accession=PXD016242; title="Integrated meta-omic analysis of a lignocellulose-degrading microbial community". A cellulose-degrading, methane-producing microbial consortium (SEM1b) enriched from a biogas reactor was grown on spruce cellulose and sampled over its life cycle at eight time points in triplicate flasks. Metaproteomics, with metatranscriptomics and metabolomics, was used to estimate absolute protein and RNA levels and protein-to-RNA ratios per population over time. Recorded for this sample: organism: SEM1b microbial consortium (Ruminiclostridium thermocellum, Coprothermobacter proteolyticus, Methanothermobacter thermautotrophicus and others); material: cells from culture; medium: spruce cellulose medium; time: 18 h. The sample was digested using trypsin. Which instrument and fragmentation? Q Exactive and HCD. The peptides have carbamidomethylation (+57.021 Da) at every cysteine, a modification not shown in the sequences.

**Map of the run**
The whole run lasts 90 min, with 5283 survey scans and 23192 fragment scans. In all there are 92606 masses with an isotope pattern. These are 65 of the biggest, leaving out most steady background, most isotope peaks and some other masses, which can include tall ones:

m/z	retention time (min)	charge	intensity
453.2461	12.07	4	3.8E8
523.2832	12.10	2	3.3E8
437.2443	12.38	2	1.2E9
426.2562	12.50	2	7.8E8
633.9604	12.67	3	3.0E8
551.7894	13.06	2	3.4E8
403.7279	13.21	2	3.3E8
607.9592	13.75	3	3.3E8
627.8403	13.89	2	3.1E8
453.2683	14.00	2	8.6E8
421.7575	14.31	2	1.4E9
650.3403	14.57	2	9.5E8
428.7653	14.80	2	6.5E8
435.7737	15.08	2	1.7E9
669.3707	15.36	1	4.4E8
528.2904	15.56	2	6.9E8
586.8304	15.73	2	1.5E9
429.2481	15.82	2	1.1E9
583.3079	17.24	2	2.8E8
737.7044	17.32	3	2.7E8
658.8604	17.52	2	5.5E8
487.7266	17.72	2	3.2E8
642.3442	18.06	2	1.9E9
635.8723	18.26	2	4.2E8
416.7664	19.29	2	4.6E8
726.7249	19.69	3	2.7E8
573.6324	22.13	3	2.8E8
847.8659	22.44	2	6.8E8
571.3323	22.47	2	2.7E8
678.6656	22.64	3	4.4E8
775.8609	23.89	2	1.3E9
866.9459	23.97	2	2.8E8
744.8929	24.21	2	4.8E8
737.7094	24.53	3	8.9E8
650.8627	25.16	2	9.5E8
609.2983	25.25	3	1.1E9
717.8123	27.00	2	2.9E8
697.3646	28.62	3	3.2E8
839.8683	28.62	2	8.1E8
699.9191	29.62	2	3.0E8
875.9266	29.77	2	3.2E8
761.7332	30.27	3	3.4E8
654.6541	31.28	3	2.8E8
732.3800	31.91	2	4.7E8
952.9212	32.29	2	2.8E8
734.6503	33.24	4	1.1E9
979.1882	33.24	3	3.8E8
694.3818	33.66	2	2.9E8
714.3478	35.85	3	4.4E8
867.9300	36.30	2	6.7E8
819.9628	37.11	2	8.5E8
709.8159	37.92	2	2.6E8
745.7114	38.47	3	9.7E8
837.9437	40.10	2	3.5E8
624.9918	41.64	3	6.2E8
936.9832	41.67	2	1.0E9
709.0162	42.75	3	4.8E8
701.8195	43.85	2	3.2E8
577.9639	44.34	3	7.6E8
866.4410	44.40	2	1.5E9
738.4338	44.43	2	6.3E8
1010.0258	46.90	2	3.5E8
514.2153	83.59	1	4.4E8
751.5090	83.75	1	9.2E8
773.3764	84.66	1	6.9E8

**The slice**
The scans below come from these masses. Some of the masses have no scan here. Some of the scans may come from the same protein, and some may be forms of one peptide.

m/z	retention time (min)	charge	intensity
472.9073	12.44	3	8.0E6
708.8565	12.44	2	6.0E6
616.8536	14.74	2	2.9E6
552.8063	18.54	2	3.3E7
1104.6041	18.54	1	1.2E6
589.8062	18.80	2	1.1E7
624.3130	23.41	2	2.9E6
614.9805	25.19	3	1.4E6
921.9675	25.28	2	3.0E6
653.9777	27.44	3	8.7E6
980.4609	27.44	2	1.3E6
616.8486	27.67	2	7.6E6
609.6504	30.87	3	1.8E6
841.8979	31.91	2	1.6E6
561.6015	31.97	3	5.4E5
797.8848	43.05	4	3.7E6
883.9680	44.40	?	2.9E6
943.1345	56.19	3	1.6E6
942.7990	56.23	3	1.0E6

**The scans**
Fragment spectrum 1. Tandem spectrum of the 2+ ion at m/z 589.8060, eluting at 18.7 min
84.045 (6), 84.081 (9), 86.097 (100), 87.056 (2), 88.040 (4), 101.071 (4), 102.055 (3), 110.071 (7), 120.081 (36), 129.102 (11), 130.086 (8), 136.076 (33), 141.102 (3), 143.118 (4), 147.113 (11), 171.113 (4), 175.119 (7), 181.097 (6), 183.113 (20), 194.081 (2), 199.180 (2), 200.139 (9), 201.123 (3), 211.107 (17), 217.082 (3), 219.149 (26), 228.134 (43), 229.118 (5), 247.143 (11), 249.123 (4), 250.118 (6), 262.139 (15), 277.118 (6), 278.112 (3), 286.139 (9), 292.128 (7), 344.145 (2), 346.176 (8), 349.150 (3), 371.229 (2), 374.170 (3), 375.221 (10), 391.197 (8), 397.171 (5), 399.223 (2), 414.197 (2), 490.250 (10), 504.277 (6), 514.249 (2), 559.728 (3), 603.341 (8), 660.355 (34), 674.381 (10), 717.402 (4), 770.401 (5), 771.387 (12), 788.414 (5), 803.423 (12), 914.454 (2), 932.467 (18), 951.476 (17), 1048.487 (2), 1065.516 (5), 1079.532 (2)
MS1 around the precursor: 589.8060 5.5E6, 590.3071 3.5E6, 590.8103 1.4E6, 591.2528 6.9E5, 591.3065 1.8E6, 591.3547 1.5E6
Peak labels: {"y1 +K": 147.113, "y2 +D": 262.139, "y3 +L": 375.221, "y4 +D": 490.250, "y6 +GL": 660.355, "y7 +Q": 788.414, "y8 +Y": 951.476, "y9 +N": 1065.516, "b2 +LN": 228.134, "b3 +Y": 391.197, "y1-18": 129.102, "y1-17": 130.086, "y7-18": 770.401, "y7-17": 771.387, "y9-17": 1048.487, "b2-17": 211.107, "b3-17": 374.170, "a2": 200.139, "GL-28 internal": 143.118, "GL internal": 171.113, "LD-28 internal": 201.123, "LD internal": 229.118, "NY-28 internal": 250.118, "NY internal": 278.112, "GLD internal": 286.139, "YQ internal": 292.128, "DLD internal": 344.145, "YQG internal": 349.150, "GLDL internal": 399.223, "QGLD internal": 414.197, "immonium Q-17": 84.045, "immonium K-17": 84.081, "immonium L/I": 86.097, "immonium N": 87.056, "immonium D": 88.040, "immonium Q": 101.071, "immonium Y": 136.076}
Candidate sequences: {"LNYQGLDLDK": "99%"}
Source protein: Trigger factor (tig, A3DJ09, Acetivibrio thermocellus)

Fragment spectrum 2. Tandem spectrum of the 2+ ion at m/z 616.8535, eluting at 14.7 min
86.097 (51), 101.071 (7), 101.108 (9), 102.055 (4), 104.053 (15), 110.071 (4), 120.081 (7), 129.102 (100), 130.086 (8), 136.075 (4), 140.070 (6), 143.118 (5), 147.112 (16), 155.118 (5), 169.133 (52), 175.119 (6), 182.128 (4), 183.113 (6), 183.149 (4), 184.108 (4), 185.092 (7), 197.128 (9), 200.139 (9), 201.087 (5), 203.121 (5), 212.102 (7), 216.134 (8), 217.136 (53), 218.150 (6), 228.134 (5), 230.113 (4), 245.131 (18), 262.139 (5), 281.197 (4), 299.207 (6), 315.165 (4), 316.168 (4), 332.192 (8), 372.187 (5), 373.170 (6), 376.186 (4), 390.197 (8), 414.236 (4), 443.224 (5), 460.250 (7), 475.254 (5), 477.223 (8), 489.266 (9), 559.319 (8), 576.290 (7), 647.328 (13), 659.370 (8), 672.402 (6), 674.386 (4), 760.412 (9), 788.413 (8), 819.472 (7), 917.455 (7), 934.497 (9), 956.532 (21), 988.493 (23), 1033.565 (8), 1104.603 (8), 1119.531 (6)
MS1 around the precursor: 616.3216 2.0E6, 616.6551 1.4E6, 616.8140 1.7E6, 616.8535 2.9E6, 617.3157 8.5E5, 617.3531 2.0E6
Peak labels: {"y1 +K": 147.112, "y2 +A": 218.150, "y3 +N": 332.192, "y4 +Q": 460.250, "y5 +V": 559.319, "y6 +L": 672.402, "y7 +F": 819.472, "y8 +D": 934.497, "y9 +V": 1033.565, "y10 +A": 1104.603, "b2 +KA": 200.139, "b3 +V": 299.207, "b4 +D": 414.236, "b6 +FL": 674.386, "y1-18": 129.102, "y1-17": 130.086, "y3-17": 315.165, "y4-17": 443.224, "b2-18": 182.128, "b2-17": 183.113, "b3-18": 281.197, "a1": 101.108, "DFL internal": 376.186, "VDFL internal": 475.254, "immonium L/I": 86.097, "immonium Q": 101.071, "immonium F": 120.081}
Candidate sequences: {"KAVDFLVQNAK": "99%"}
Source protein: Trigger factor (tig, A3DJ09, Acetivibrio thermocellus)

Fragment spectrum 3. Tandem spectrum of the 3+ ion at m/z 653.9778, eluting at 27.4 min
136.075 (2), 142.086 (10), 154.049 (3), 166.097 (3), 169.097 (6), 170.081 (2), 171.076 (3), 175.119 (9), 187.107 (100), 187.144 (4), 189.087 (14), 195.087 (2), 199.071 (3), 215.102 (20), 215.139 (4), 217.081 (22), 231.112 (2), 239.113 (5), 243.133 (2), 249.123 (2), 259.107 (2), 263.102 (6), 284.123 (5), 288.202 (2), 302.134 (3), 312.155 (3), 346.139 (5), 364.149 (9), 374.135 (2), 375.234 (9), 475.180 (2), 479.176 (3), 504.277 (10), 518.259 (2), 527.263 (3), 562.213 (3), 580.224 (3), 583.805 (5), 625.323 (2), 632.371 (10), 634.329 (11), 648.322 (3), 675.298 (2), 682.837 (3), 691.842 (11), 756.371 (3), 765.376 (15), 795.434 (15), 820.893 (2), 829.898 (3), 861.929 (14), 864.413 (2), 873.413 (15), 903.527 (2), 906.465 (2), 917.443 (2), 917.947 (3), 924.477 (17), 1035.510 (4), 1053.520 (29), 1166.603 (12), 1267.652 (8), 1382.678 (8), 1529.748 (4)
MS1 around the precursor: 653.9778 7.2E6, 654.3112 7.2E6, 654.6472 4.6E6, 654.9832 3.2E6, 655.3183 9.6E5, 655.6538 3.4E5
Peak labels: {"y1 +R": 175.119, "y2 +I": 288.202, "y3 +S": 375.234, "y4 +E": 504.277, "y5 +K": 632.371, "y6 +Y": 795.434, "y7 +E": 924.477, "y8 +E": 1053.520, "y8^2": 527.263, "y9 +L": 1166.603, "y9^2": 583.805, "y10 +T": 1267.652, "y10^2": 634.329, "y11 +D": 1382.678, "y11^2": 691.842, "y12 +F": 1529.748, "y12^2": 765.376, "y13^2 +E": 829.898, "y14^2 +S": 873.413, "b2 +DV": 215.102, "b3 +S": 302.134, "y7-18": 906.465, "y8-18": 1035.510, "y8-18^2": 518.259, "y10-18^2": 625.323, "y11-18^2": 682.837, "y12-18^2": 756.371, "y13-18^2": 820.893, "y14-18^2": 864.413, "b3-18": 284.123, "a2": 187.107, "TL-28 internal": 187.144, "SE-28 internal": 189.087, "SE-18 internal": 199.071, "TL internal": 215.139, "SE internal": 217.081, "LE internal": 243.133, "FD internal": 263.102, "SEF-18 internal": 346.139, "SEF internal": 364.149, "SEFD internal": 479.176, "immonium Y": 136.075}
Candidate sequences: {"DVSEFDTLEEYKESIR": "99%"}
Source protein: Trigger factor (tig, A3DJ09, Acetivibrio thermocellus)

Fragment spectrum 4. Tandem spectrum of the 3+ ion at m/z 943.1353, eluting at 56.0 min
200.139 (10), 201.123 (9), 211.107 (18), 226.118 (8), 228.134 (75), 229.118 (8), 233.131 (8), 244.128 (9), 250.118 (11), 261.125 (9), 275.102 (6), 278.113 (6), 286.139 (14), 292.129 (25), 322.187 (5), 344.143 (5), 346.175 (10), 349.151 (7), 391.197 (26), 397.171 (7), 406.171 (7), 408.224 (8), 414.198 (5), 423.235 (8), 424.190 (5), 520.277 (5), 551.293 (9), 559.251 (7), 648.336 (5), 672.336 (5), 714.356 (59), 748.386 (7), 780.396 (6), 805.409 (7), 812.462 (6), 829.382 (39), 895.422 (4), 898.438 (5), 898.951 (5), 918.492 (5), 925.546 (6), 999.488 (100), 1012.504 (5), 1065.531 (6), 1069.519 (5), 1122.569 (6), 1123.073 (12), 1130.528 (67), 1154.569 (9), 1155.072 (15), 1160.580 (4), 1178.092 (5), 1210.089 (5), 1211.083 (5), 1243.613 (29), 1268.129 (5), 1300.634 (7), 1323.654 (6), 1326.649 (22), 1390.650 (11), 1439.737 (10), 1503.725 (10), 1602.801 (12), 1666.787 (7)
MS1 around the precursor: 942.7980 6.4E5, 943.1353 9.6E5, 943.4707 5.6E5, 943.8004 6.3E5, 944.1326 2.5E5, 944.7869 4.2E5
Peak labels: {"y2 +FR": 322.187, "y3 +T": 423.235, "y4 +Q": 551.293, "y5 +Y": 714.356, "y6 +D": 829.382, "y8 +GI": 999.488, "y9 +M": 1130.528, "y10 +I": 1243.613, "y11 +M(+15.99)": 1390.650, "y12 +L": 1503.725, "y13 +Y": 1666.787, "y17^2": 1069.519, "y19^2 +GL": 1154.569, "b2 +LN": 228.134, "b3 +Y": 391.197, "b11": 1323.654, "b22^2": 1326.649, "y12-64": 1439.737, "y13-64": 1602.801, "y19-64^2": 1122.569, "y20-17^2": 1210.089, "b2-17": 211.107, "b5-17": 559.251, "b6-17": 672.336, "a2": 200.139, "LD-28 internal": 201.123, "LD internal": 229.118, "LM(+15.99)-28 internal": 233.131, "DK internal": 244.128, "NY-28 internal": 250.118, "LM(+15.99) internal": 261.125, "NY internal": 278.113, "GLD internal": 286.139, "YQ internal": 292.129, "DLD internal": 344.143, "YQG internal": 349.151, "NYQ internal": 406.171, "QGLD internal": 414.198, "YLM(+15.99) internal": 424.190, "LDKY internal": 520.277, "y19-64^2 13C": 1123.073, "y19^2 13C": 1155.072}
Candidate sequences: {"LNYQGLDLDKYLM(+15.99)IMGIDYQTFR as its M+1 isotope": "99%"}
Source protein: Trigger factor (tig, A3DJ09, Acetivibrio thermocellus)

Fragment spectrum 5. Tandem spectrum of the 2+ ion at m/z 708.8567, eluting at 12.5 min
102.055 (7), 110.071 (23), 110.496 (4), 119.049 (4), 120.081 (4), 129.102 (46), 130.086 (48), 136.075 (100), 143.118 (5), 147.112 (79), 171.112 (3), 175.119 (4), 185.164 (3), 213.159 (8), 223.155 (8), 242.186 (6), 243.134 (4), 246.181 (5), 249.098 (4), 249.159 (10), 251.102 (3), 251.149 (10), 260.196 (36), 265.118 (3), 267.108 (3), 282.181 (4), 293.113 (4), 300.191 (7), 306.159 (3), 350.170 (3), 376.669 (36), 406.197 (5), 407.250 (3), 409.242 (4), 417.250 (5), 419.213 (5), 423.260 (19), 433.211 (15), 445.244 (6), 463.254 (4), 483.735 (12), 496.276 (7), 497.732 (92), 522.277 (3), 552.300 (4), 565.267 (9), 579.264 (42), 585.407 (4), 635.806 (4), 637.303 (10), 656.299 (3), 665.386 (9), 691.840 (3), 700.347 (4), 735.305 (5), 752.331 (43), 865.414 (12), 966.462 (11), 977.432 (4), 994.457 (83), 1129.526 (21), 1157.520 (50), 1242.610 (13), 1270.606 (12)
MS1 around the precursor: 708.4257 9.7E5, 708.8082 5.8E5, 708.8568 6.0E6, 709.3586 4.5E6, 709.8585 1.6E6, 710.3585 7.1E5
Peak labels: {"y1 +K": 147.112, "y2 +I": 260.196, "y3 +Y": 423.260, "y4 +E": 552.300, "y5 +I": 665.386, "b2 +HL": 251.149, "b3 +R": 407.250, "b4 +D": 522.277, "b5 +D": 637.303, "b6 +D": 752.331, "b6^2": 376.669, "b7 +I": 865.414, "b7^2": 433.211, "b8 +E": 994.457, "b8^2": 497.732, "b9 +Y": 1157.520, "b9^2": 579.264, "b10 +I": 1270.606, "b10^2": 635.806, "y1-18": 129.102, "y1-17": 130.086, "y2-18": 242.186, "b6-17": 735.305, "b8-17": 977.432, "a2": 223.155, "a8": 966.462, "a9": 1129.526, "a10": 1242.610, "prec-17^2": 700.347, "IE internal": 243.134, "EY-28 internal": 265.118, "EY internal": 293.113, "IEY internal": 406.197, "immonium E": 102.055, "immonium H": 110.071, "immonium Y": 136.075}
Candidate sequences: {"HLRDDDIEYIK": "99%"}
Source protein: Trigger factor (tig, A3DJ09, Acetivibrio thermocellus)

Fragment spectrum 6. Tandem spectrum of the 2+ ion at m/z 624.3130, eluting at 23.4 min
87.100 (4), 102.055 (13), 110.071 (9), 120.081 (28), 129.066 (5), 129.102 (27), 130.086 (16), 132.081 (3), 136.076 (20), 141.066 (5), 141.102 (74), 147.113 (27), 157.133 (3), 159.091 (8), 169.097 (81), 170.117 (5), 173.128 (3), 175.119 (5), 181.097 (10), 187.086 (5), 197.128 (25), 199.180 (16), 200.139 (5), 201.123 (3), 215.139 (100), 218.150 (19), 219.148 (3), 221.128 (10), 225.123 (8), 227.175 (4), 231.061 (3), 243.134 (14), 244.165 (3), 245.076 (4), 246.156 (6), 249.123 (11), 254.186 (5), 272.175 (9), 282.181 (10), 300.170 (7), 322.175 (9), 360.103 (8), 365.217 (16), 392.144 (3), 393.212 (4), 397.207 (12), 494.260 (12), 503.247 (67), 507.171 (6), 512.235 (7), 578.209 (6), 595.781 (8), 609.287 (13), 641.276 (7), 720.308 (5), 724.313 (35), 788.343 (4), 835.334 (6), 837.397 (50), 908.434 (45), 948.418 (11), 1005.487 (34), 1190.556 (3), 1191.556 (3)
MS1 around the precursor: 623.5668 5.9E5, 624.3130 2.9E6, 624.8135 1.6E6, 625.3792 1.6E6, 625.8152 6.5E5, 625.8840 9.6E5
Peak labels: {"y1 +K": 147.113, "y2 +A": 218.150, "y3 +F": 365.217, "y4 +E": 494.260, "y5 +D": 609.287, "y6 +D": 724.313, "y7 +I": 837.397, "y8 +A": 908.434, "y9 +P": 1005.487, "y9^2": 503.247, "b2 +EL": 243.134, "y1-18": 129.102, "y1-17": 130.086, "y2-18": 200.139, "y2-17": 201.123, "b2-18": 225.123, "b3-18": 322.175, "b4-18": 393.212, "a1": 102.055, "a2": 215.139, "PA-28 internal": 141.102, "PA internal": 169.097, "DD internal": 231.061, "DE internal": 245.076, "LPA internal": 282.181, "DDE internal": 360.103, "DEF internal": 392.144, "PAID internal": 397.207, "DDEF internal": 507.171, "PAIDD internal": 512.235, "PAIDDE internal": 641.276, "immonium F": 120.081}
Candidate sequences: {"ELPAIDDEFAK": "99%"}
Source protein: Trigger factor (tig, A3DJ09, Acetivibrio thermocellus)

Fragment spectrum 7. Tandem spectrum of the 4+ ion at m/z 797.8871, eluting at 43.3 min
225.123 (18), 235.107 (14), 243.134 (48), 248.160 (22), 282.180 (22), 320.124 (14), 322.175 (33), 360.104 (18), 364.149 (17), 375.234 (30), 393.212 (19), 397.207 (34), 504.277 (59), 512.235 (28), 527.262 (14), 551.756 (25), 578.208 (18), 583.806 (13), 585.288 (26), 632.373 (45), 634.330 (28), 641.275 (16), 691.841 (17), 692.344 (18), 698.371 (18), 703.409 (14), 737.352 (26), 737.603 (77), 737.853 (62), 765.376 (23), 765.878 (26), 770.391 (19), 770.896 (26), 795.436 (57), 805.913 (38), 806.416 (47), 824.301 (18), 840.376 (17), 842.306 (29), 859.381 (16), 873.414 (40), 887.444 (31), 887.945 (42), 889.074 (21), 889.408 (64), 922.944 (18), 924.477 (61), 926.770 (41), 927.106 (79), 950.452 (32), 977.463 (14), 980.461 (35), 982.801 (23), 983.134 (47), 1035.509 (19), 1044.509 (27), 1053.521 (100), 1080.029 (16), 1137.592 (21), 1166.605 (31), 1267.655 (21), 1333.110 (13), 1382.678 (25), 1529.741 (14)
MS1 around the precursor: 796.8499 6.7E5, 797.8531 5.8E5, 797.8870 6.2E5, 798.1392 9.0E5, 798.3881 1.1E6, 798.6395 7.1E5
Against scan 3, the neutral mass is about 1228.61 Da heavier. Shared peaks include that scan's y9^2, y10, y10^2, y11, y11^2, y12, y12^2 and y14^2.
Peak labels: {"y3 +SIR": 375.234, "y4 +E": 504.277, "y5 +K": 632.373, "y6 +Y": 795.436, "y7 +E": 924.477, "y8 +E": 1053.521, "y8^2": 527.262, "y9 +L": 1166.605, "y9^2": 583.806, "y10 +T": 1267.655, "y10^2": 634.330, "y11 +D": 1382.678, "y11^2": 691.841, "y12 +F": 1529.741, "y12^2": 765.376, "y14^2 +SE": 873.414, "y15^2 +V": 922.944, "y16^2 +D": 980.461, "y17^2 +K": 1044.509, "y18^2 +A": 1080.029, "y22^2": 1333.110, "y22^3": 889.074, "y23^3 +I": 926.770, "y24^3 +A": 950.452, "y25^3 +P": 982.801, "y25^4": 737.352, "b2 +EL": 243.134, "y8-18": 1035.509, "b2-18": 225.123, "b3-18": 322.175, "b4-18": 393.212, "LPA internal": 282.180, "DDE internal": 360.104, "SEF internal": 364.149, "PAID internal": 397.207, "PAIDD internal": 512.235, "PAIDDE internal": 641.275, "y11^2 13C": 692.344, "y25^4 13C": 737.603, "y25^4 13C2": 737.853, "y12^2 13C": 765.878, "y22^3 13C": 889.408, "y23^3 13C": 927.106, "y25^3 13C": 983.134}
Candidate sequences: {"ELPAIDDEFAKDVSEFDTLEEYKESIR": "99%"}
Source protein: Trigger factor (tig, A3DJ09, Acetivibrio thermocellus)

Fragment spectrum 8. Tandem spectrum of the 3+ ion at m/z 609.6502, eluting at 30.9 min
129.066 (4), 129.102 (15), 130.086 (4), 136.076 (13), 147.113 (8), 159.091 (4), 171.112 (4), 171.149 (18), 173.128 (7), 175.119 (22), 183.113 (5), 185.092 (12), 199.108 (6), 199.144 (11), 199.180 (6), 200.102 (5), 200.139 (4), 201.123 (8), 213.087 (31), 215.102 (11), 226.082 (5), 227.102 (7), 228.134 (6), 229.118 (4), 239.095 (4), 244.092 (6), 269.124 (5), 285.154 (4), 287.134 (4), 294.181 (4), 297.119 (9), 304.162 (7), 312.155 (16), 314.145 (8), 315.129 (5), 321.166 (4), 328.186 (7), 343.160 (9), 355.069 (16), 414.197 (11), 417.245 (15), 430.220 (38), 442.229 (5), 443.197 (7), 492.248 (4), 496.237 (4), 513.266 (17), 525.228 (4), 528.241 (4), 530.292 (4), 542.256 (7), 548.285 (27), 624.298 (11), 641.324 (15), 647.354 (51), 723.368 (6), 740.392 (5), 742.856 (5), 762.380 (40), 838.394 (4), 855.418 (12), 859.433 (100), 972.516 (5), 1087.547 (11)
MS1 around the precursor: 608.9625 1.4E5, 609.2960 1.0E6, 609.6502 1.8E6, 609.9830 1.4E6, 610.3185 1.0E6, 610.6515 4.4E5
Peak labels: {"y1 +R": 175.119, "y2 +E": 304.162, "y3 +I": 417.245, "y4 +M": 548.285, "y5 +V": 647.354, "y6 +D": 762.380, "y7 +P": 859.433, "y7^2": 430.220, "y8 +I": 972.516, "y9 +D": 1087.547, "b2 +VV": 199.144, "b3 +E": 328.186, "b4 +N": 442.229, "b5 +A": 513.266, "b6 +Q": 641.324, "b7 +V": 740.392, "b8 +D": 855.418, "y2-17": 287.134, "b5-17": 496.237, "b6-17": 624.298, "b7-17": 723.368, "b8-17": 838.394, "a2": 171.149, "PD-28 internal": 185.092, "AQ internal": 200.102, "QV-28 internal": 200.139, "VE-28 internal": 201.123, "PD internal": 213.087, "VD internal": 215.102, "EN-18 internal": 226.082, "QV internal": 228.134, "VE internal": 229.118, "EN internal": 244.092, "ENA-18 internal": 297.119, "PDV internal": 312.155, "NAQ internal": 314.145, "ENA internal": 315.129, "VEN internal": 343.160, "VENA internal": 414.197, "PDVM internal": 443.197}
Candidate sequences: {"VVENAQVDIPDVMIER": "99%"}
Source protein: Trigger factor (tig, A3DJ09, Acetivibrio thermocellus)

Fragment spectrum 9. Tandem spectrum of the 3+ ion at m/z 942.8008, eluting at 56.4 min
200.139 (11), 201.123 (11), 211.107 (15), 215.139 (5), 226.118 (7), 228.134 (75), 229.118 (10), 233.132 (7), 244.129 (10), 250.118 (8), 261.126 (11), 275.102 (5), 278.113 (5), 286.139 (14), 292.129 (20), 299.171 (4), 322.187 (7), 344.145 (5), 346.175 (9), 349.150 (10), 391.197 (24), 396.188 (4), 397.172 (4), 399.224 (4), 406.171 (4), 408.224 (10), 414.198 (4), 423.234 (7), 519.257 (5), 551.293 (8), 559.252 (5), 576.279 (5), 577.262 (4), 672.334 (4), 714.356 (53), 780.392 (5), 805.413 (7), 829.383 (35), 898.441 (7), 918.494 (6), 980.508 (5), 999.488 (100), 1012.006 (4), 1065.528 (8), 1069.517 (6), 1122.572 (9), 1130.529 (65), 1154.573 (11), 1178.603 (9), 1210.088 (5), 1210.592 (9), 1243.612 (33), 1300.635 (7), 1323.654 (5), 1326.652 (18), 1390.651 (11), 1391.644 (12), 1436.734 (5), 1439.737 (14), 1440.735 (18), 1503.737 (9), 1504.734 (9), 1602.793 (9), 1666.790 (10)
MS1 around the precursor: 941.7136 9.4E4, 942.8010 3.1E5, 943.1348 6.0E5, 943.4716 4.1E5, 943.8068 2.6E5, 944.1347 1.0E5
Peak labels: {"y2 +FR": 322.187, "y3 +T": 423.234, "y4 +Q": 551.293, "y5 +Y": 714.356, "y6 +D": 829.383, "y8 +GI": 999.488, "y9 +M": 1130.529, "y10 +I": 1243.612, "y11 +M(+15.99)": 1390.651, "y12 +L": 1503.737, "y13 +Y": 1666.790, "y16^2 +LDK": 1012.006, "y17^2 +D": 1069.517, "y19^2 +GL": 1154.573, "b2 +LN": 228.134, "b3 +Y": 391.197, "b4 +Q": 519.257, "b5 +G": 576.279, "b11": 1323.654, "b12 +L": 1436.734, "y11-64": 1326.652, "y12-64": 1439.737, "y13-64": 1602.793, "y19-64^2": 1122.572, "y20-17^2": 1210.088, "b2-17": 211.107, "b5-17": 559.252, "b6-17": 672.334, "a2": 200.139, "LD-28 internal": 201.123, "LD internal": 229.118, "LM(+15.99)-28 internal": 233.132, "DK internal": 244.129, "NY-28 internal": 250.118, "LM(+15.99) internal": 261.126, "NY internal": 278.113, "GLD internal": 286.139, "YQ internal": 292.129, "QGL internal": 299.171, "DLD internal": 344.145, "YQG internal": 349.150, "GLDL internal": 399.224, "NYQ internal": 406.171, "QGLD internal": 414.198, "y20-17^2 13C": 1210.592, "y11 13C": 1391.644, "y12-64 13C": 1440.735, "y12 13C": 1504.734}
Candidate sequences: {"LNYQGLDLDKYLM(+15.99)IMGIDYQTFR": "99%"}
Source protein: Trigger factor (tig, A3DJ09, Acetivibrio thermocellus)

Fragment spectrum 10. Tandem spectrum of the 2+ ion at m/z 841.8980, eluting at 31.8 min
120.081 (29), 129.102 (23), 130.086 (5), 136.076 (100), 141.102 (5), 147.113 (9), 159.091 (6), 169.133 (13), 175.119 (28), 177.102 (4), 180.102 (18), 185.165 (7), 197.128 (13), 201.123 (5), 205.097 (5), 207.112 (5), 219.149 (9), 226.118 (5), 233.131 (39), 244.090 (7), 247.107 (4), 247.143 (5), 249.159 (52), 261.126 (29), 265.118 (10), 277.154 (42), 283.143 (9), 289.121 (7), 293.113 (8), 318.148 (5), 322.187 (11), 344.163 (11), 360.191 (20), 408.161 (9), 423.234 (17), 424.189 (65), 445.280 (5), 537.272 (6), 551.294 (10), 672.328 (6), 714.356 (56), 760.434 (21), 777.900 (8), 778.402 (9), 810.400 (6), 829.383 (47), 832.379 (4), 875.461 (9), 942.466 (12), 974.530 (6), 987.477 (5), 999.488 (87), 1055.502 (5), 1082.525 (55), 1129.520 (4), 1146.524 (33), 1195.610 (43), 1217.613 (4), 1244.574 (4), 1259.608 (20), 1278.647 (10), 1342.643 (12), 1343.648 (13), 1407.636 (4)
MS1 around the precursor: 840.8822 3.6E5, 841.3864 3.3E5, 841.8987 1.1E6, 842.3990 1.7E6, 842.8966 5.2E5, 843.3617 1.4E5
Relative to scan 9, this peptide measures about 1143.60 Da lighter. Recurring here: that scan's y2, y3, y4, y5, y6 and y8.
Peak labels: {"y1 +R": 175.119, "y2 +F": 322.187, "y3 +T": 423.234, "y4 +Q": 551.294, "y5 +Y": 714.356, "y6 +D": 829.383, "y7 +I": 942.466, "y8 +G": 999.488, "y9 +M(+15.99)": 1146.524, "y10 +I": 1259.608, "b2 +YL": 277.154, "b3 +M(+15.99)": 424.189, "b4 +I": 537.272, "y9-64": 1082.525, "y10-64": 1195.610, "y11-64": 1342.643, "b3-64": 360.191, "a2": 249.159, "LM(+15.99)-28 internal": 233.131, "LM(+15.99) internal": 261.126, "IM(+15.99)G internal": 318.148, "M(+15.99)IM(+15.99) internal": 408.161, "immonium F": 120.081, "immonium Y": 136.076, "y11-64 13C": 1343.648}
Candidate sequences: {"YLM(+15.99)IM(+15.99)GIDYQTFR": "99%"}
Source protein: Trigger factor (tig, A3DJ09, Acetivibrio thermocellus)

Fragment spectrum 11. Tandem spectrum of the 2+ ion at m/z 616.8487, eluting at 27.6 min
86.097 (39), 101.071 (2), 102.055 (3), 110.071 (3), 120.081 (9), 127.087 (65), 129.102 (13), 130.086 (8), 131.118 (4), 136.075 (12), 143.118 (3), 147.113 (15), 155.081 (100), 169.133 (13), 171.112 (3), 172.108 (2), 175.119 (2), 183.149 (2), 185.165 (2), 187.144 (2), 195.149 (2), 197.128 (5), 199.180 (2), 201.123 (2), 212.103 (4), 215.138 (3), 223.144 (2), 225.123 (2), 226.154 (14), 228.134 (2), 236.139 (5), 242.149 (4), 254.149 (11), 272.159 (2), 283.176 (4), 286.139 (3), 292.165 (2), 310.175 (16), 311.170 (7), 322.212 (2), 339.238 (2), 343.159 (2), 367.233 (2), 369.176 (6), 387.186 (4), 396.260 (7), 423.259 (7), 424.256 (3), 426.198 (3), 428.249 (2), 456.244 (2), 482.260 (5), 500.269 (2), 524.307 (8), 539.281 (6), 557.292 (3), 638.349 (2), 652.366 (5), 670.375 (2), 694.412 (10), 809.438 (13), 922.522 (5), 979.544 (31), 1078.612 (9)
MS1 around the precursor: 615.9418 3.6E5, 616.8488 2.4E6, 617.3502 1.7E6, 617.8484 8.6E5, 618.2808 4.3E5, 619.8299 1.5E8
Peak labels: {"y1 +K": 147.113, "y2 +Y": 310.175, "y3 +I": 423.259, "y4 +T": 524.307, "y6 +GL": 694.412, "y7 +D": 809.438, "y8 +L": 922.522, "y9 +G": 979.544, "y10 +V": 1078.612, "b2 +GP": 155.081, "b3 +V": 254.149, "b4 +G": 311.170, "b5 +L": 424.256, "b6 +D": 539.281, "y1-18": 129.102, "y1-17": 130.086, "y2-18": 292.165, "b3-18": 236.139, "a2": 127.087, "a3": 226.154, "a4": 283.176, "a5": 396.260, "GL-28 internal": 143.118, "PV-28 internal": 169.133, "GL internal": 171.112, "LT-28 internal": 187.144, "PV internal": 197.128, "LT internal": 215.138, "GLT internal": 272.159, "GLD internal": 286.139, "GLDG internal": 343.159, "PVGL internal": 367.233, "DGLT internal": 387.186, "PVGLD internal": 482.260, "immonium L/I": 86.097, "immonium Y": 136.075}
Candidate sequences: {"GPVGLDGLTIYK": "99%"}
Source protein: Gamma-glutamyl phosphate reductase (proA, L7VK82, Thermoclostridium stercorarium)

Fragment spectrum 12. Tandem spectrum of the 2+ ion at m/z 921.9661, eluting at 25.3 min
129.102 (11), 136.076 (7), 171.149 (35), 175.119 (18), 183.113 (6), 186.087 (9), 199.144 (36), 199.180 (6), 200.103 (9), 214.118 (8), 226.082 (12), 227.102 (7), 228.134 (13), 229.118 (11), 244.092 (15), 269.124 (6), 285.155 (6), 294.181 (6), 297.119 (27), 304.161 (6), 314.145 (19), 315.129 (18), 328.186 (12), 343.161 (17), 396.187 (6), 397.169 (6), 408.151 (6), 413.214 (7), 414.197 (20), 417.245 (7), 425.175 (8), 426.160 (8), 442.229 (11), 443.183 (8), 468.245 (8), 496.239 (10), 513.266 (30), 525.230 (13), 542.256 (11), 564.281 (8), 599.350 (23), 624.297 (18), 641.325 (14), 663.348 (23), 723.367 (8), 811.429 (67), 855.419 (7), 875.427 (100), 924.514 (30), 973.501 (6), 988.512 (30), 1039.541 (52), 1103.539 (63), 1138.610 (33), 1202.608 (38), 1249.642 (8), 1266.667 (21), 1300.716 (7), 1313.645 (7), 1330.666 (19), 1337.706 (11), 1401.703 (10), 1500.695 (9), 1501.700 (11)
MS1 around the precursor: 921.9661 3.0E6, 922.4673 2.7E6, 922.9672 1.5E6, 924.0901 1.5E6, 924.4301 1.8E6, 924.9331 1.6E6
Compared with scan 8, the neutral mass is about 15.99 Da heavier. Shared peaks include that scan's b3, b4, b5, b6, b8, y1, y2 and y3. Moved by the same mass: scan 8's y4 to 564.281, y5 to 663.348, y7 to 875.427, y8 to 988.512, y9 to 1103.539.
Peak labels: {"y1 +R": 175.119, "y2 +E": 304.161, "y3 +I": 417.245, "y4 +M(+15.99)": 564.281, "y5 +V": 663.348, "y7 +PD": 875.427, "y8 +I": 988.512, "y9 +D": 1103.539, "y10 +V": 1202.608, "y11 +Q": 1330.666, "y12 +A": 1401.703, "b2 +VV": 199.144, "b3 +E": 328.186, "b4 +N": 442.229, "b5 +A": 513.266, "b6 +Q": 641.325, "b8 +VD": 855.419, "y5-64": 599.350, "y7-64": 811.429, "y8-64": 924.514, "y9-64": 1039.541, "y10-64": 1138.610, "y11-64": 1266.667, "y11-17": 1313.645, "y12-64": 1337.706, "b5-17": 496.239, "b6-17": 624.297, "b7-17": 723.367, "a2": 171.149, "NA internal": 186.087, "AQ internal": 200.103, "EN-18 internal": 226.082, "QV internal": 228.134, "VE internal": 229.118, "EN internal": 244.092, "ENA-18 internal": 297.119, "NAQ internal": 314.145, "ENA internal": 315.129, "VEN internal": 343.161, "NAQV internal": 413.214, "VENA internal": 414.197}
Candidate sequences: {"VVENAQVDIPDVM(+15.99)IER": "99%"}
Source protein: Trigger factor (tig, A3DJ09, Acetivibrio thermocellus)

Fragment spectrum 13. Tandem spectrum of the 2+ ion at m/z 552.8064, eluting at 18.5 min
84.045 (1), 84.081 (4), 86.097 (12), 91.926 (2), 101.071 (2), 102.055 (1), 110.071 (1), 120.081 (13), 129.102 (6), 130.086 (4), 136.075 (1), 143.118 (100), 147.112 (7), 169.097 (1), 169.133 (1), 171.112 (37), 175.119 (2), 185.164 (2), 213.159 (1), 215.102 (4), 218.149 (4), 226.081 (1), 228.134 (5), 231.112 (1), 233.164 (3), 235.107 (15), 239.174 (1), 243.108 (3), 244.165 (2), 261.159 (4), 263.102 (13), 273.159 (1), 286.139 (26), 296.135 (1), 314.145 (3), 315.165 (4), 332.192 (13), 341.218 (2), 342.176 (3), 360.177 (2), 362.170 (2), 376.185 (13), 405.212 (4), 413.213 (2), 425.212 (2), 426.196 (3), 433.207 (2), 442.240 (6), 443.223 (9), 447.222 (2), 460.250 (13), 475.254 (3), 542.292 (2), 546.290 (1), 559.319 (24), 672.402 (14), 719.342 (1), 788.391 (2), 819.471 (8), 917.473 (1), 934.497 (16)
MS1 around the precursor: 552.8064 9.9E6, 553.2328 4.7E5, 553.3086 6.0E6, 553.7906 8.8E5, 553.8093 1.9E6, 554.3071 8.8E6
Against scan 2, the neutral mass is about 128.09 Da lighter. The peaks in common include scan 2's y1, y2, y3, y4, y5, y6, y7 and y8. Shifted by that mass: scan 2's b3 to 171.112 (b2 here), b4 to 286.139 (b3 here), b6 to 546.290 (b5 here).
Peak labels: {"y1 +K": 147.112, "y2 +A": 218.149, "y3 +N": 332.192, "y4 +Q": 460.250, "y5 +V": 559.319, "y6 +L": 672.402, "y7 +F": 819.471, "y8 +D": 934.497, "b2 +AV": 171.112, "b3 +D": 286.139, "b4 +F": 433.207, "b5 +L": 546.290, "y1-18": 129.102, "y1-17": 130.086, "y3-17": 315.165, "y4-18": 442.240, "y4-17": 443.223, "y5-17": 542.292, "y8-17": 917.473, "a2": 143.118, "a4": 405.212, "LV-28 internal": 185.164, "LV internal": 213.159, "VD internal": 215.102, "VQ internal": 228.134, "FL-28 internal": 233.164, "DF-28 internal": 235.107, "QN internal": 243.108, "FL internal": 261.159, "DF internal": 263.102, "QNA internal": 314.145, "LVQ internal": 341.218, "VQN internal": 342.176, "VDF internal": 362.170, "DFL internal": 376.185, "VQNA internal": 413.213, "VDFL internal": 475.254, "immonium Q-17": 84.045, "immonium K-17": 84.081, "immonium L/I": 86.097, "immonium Q": 101.071, "immonium F": 120.081}
Candidate sequences: {"AVDFLVQNAK": "99%"}
Source protein: Trigger factor (tig, A3DJ09, Acetivibrio thermocellus)

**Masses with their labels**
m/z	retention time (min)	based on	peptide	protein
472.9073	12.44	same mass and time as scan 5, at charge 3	HLRDDDIEYIK	tig
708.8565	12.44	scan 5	HLRDDDIEYIK	tig
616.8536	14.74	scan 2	KAVDFLVQNAK	tig
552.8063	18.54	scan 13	AVDFLVQNAK	tig
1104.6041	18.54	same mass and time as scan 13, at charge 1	AVDFLVQNAK	tig
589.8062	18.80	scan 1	LNYQGLDLDK	tig
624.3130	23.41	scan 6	ELPAIDDEFAK	tig
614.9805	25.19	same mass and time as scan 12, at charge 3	VVENAQVDIPDVM(+15.99)IER	tig
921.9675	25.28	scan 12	VVENAQVDIPDVM(+15.99)IER	tig
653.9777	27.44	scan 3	DVSEFDTLEEYKESIR	tig
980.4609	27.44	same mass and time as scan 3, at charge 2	DVSEFDTLEEYKESIR	tig
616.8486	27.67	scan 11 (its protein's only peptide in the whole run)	GPVGLDGLTIYK	proA (rests on one peptide)
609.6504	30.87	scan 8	VVENAQVDIPDVMIER	tig
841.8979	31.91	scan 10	YLM(+15.99)IM(+15.99)GIDYQTFR	tig
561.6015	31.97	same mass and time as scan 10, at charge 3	YLM(+15.99)IM(+15.99)GIDYQTFR	tig
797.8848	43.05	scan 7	ELPAIDDEFAKDVSEFDTLEEYKESIR	tig
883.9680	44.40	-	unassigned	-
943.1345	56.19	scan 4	LNYQGLDLDKYLM(+15.99)IMGIDYQTFR as its M+1 isotope	tig
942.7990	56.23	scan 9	LNYQGLDLDKYLM(+15.99)IMGIDYQTFR	tig

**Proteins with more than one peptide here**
- Scans 1, 2, 3, 4, 5, 6, 7, 8, 9, 10, 12 and 13: 10 peptides of Trigger factor (tig, A3DJ09, Acetivibrio thermocellus). These scans cover residues 246-272, 295-310, 323-345, 399-409 and 416-426 of its 428 residues.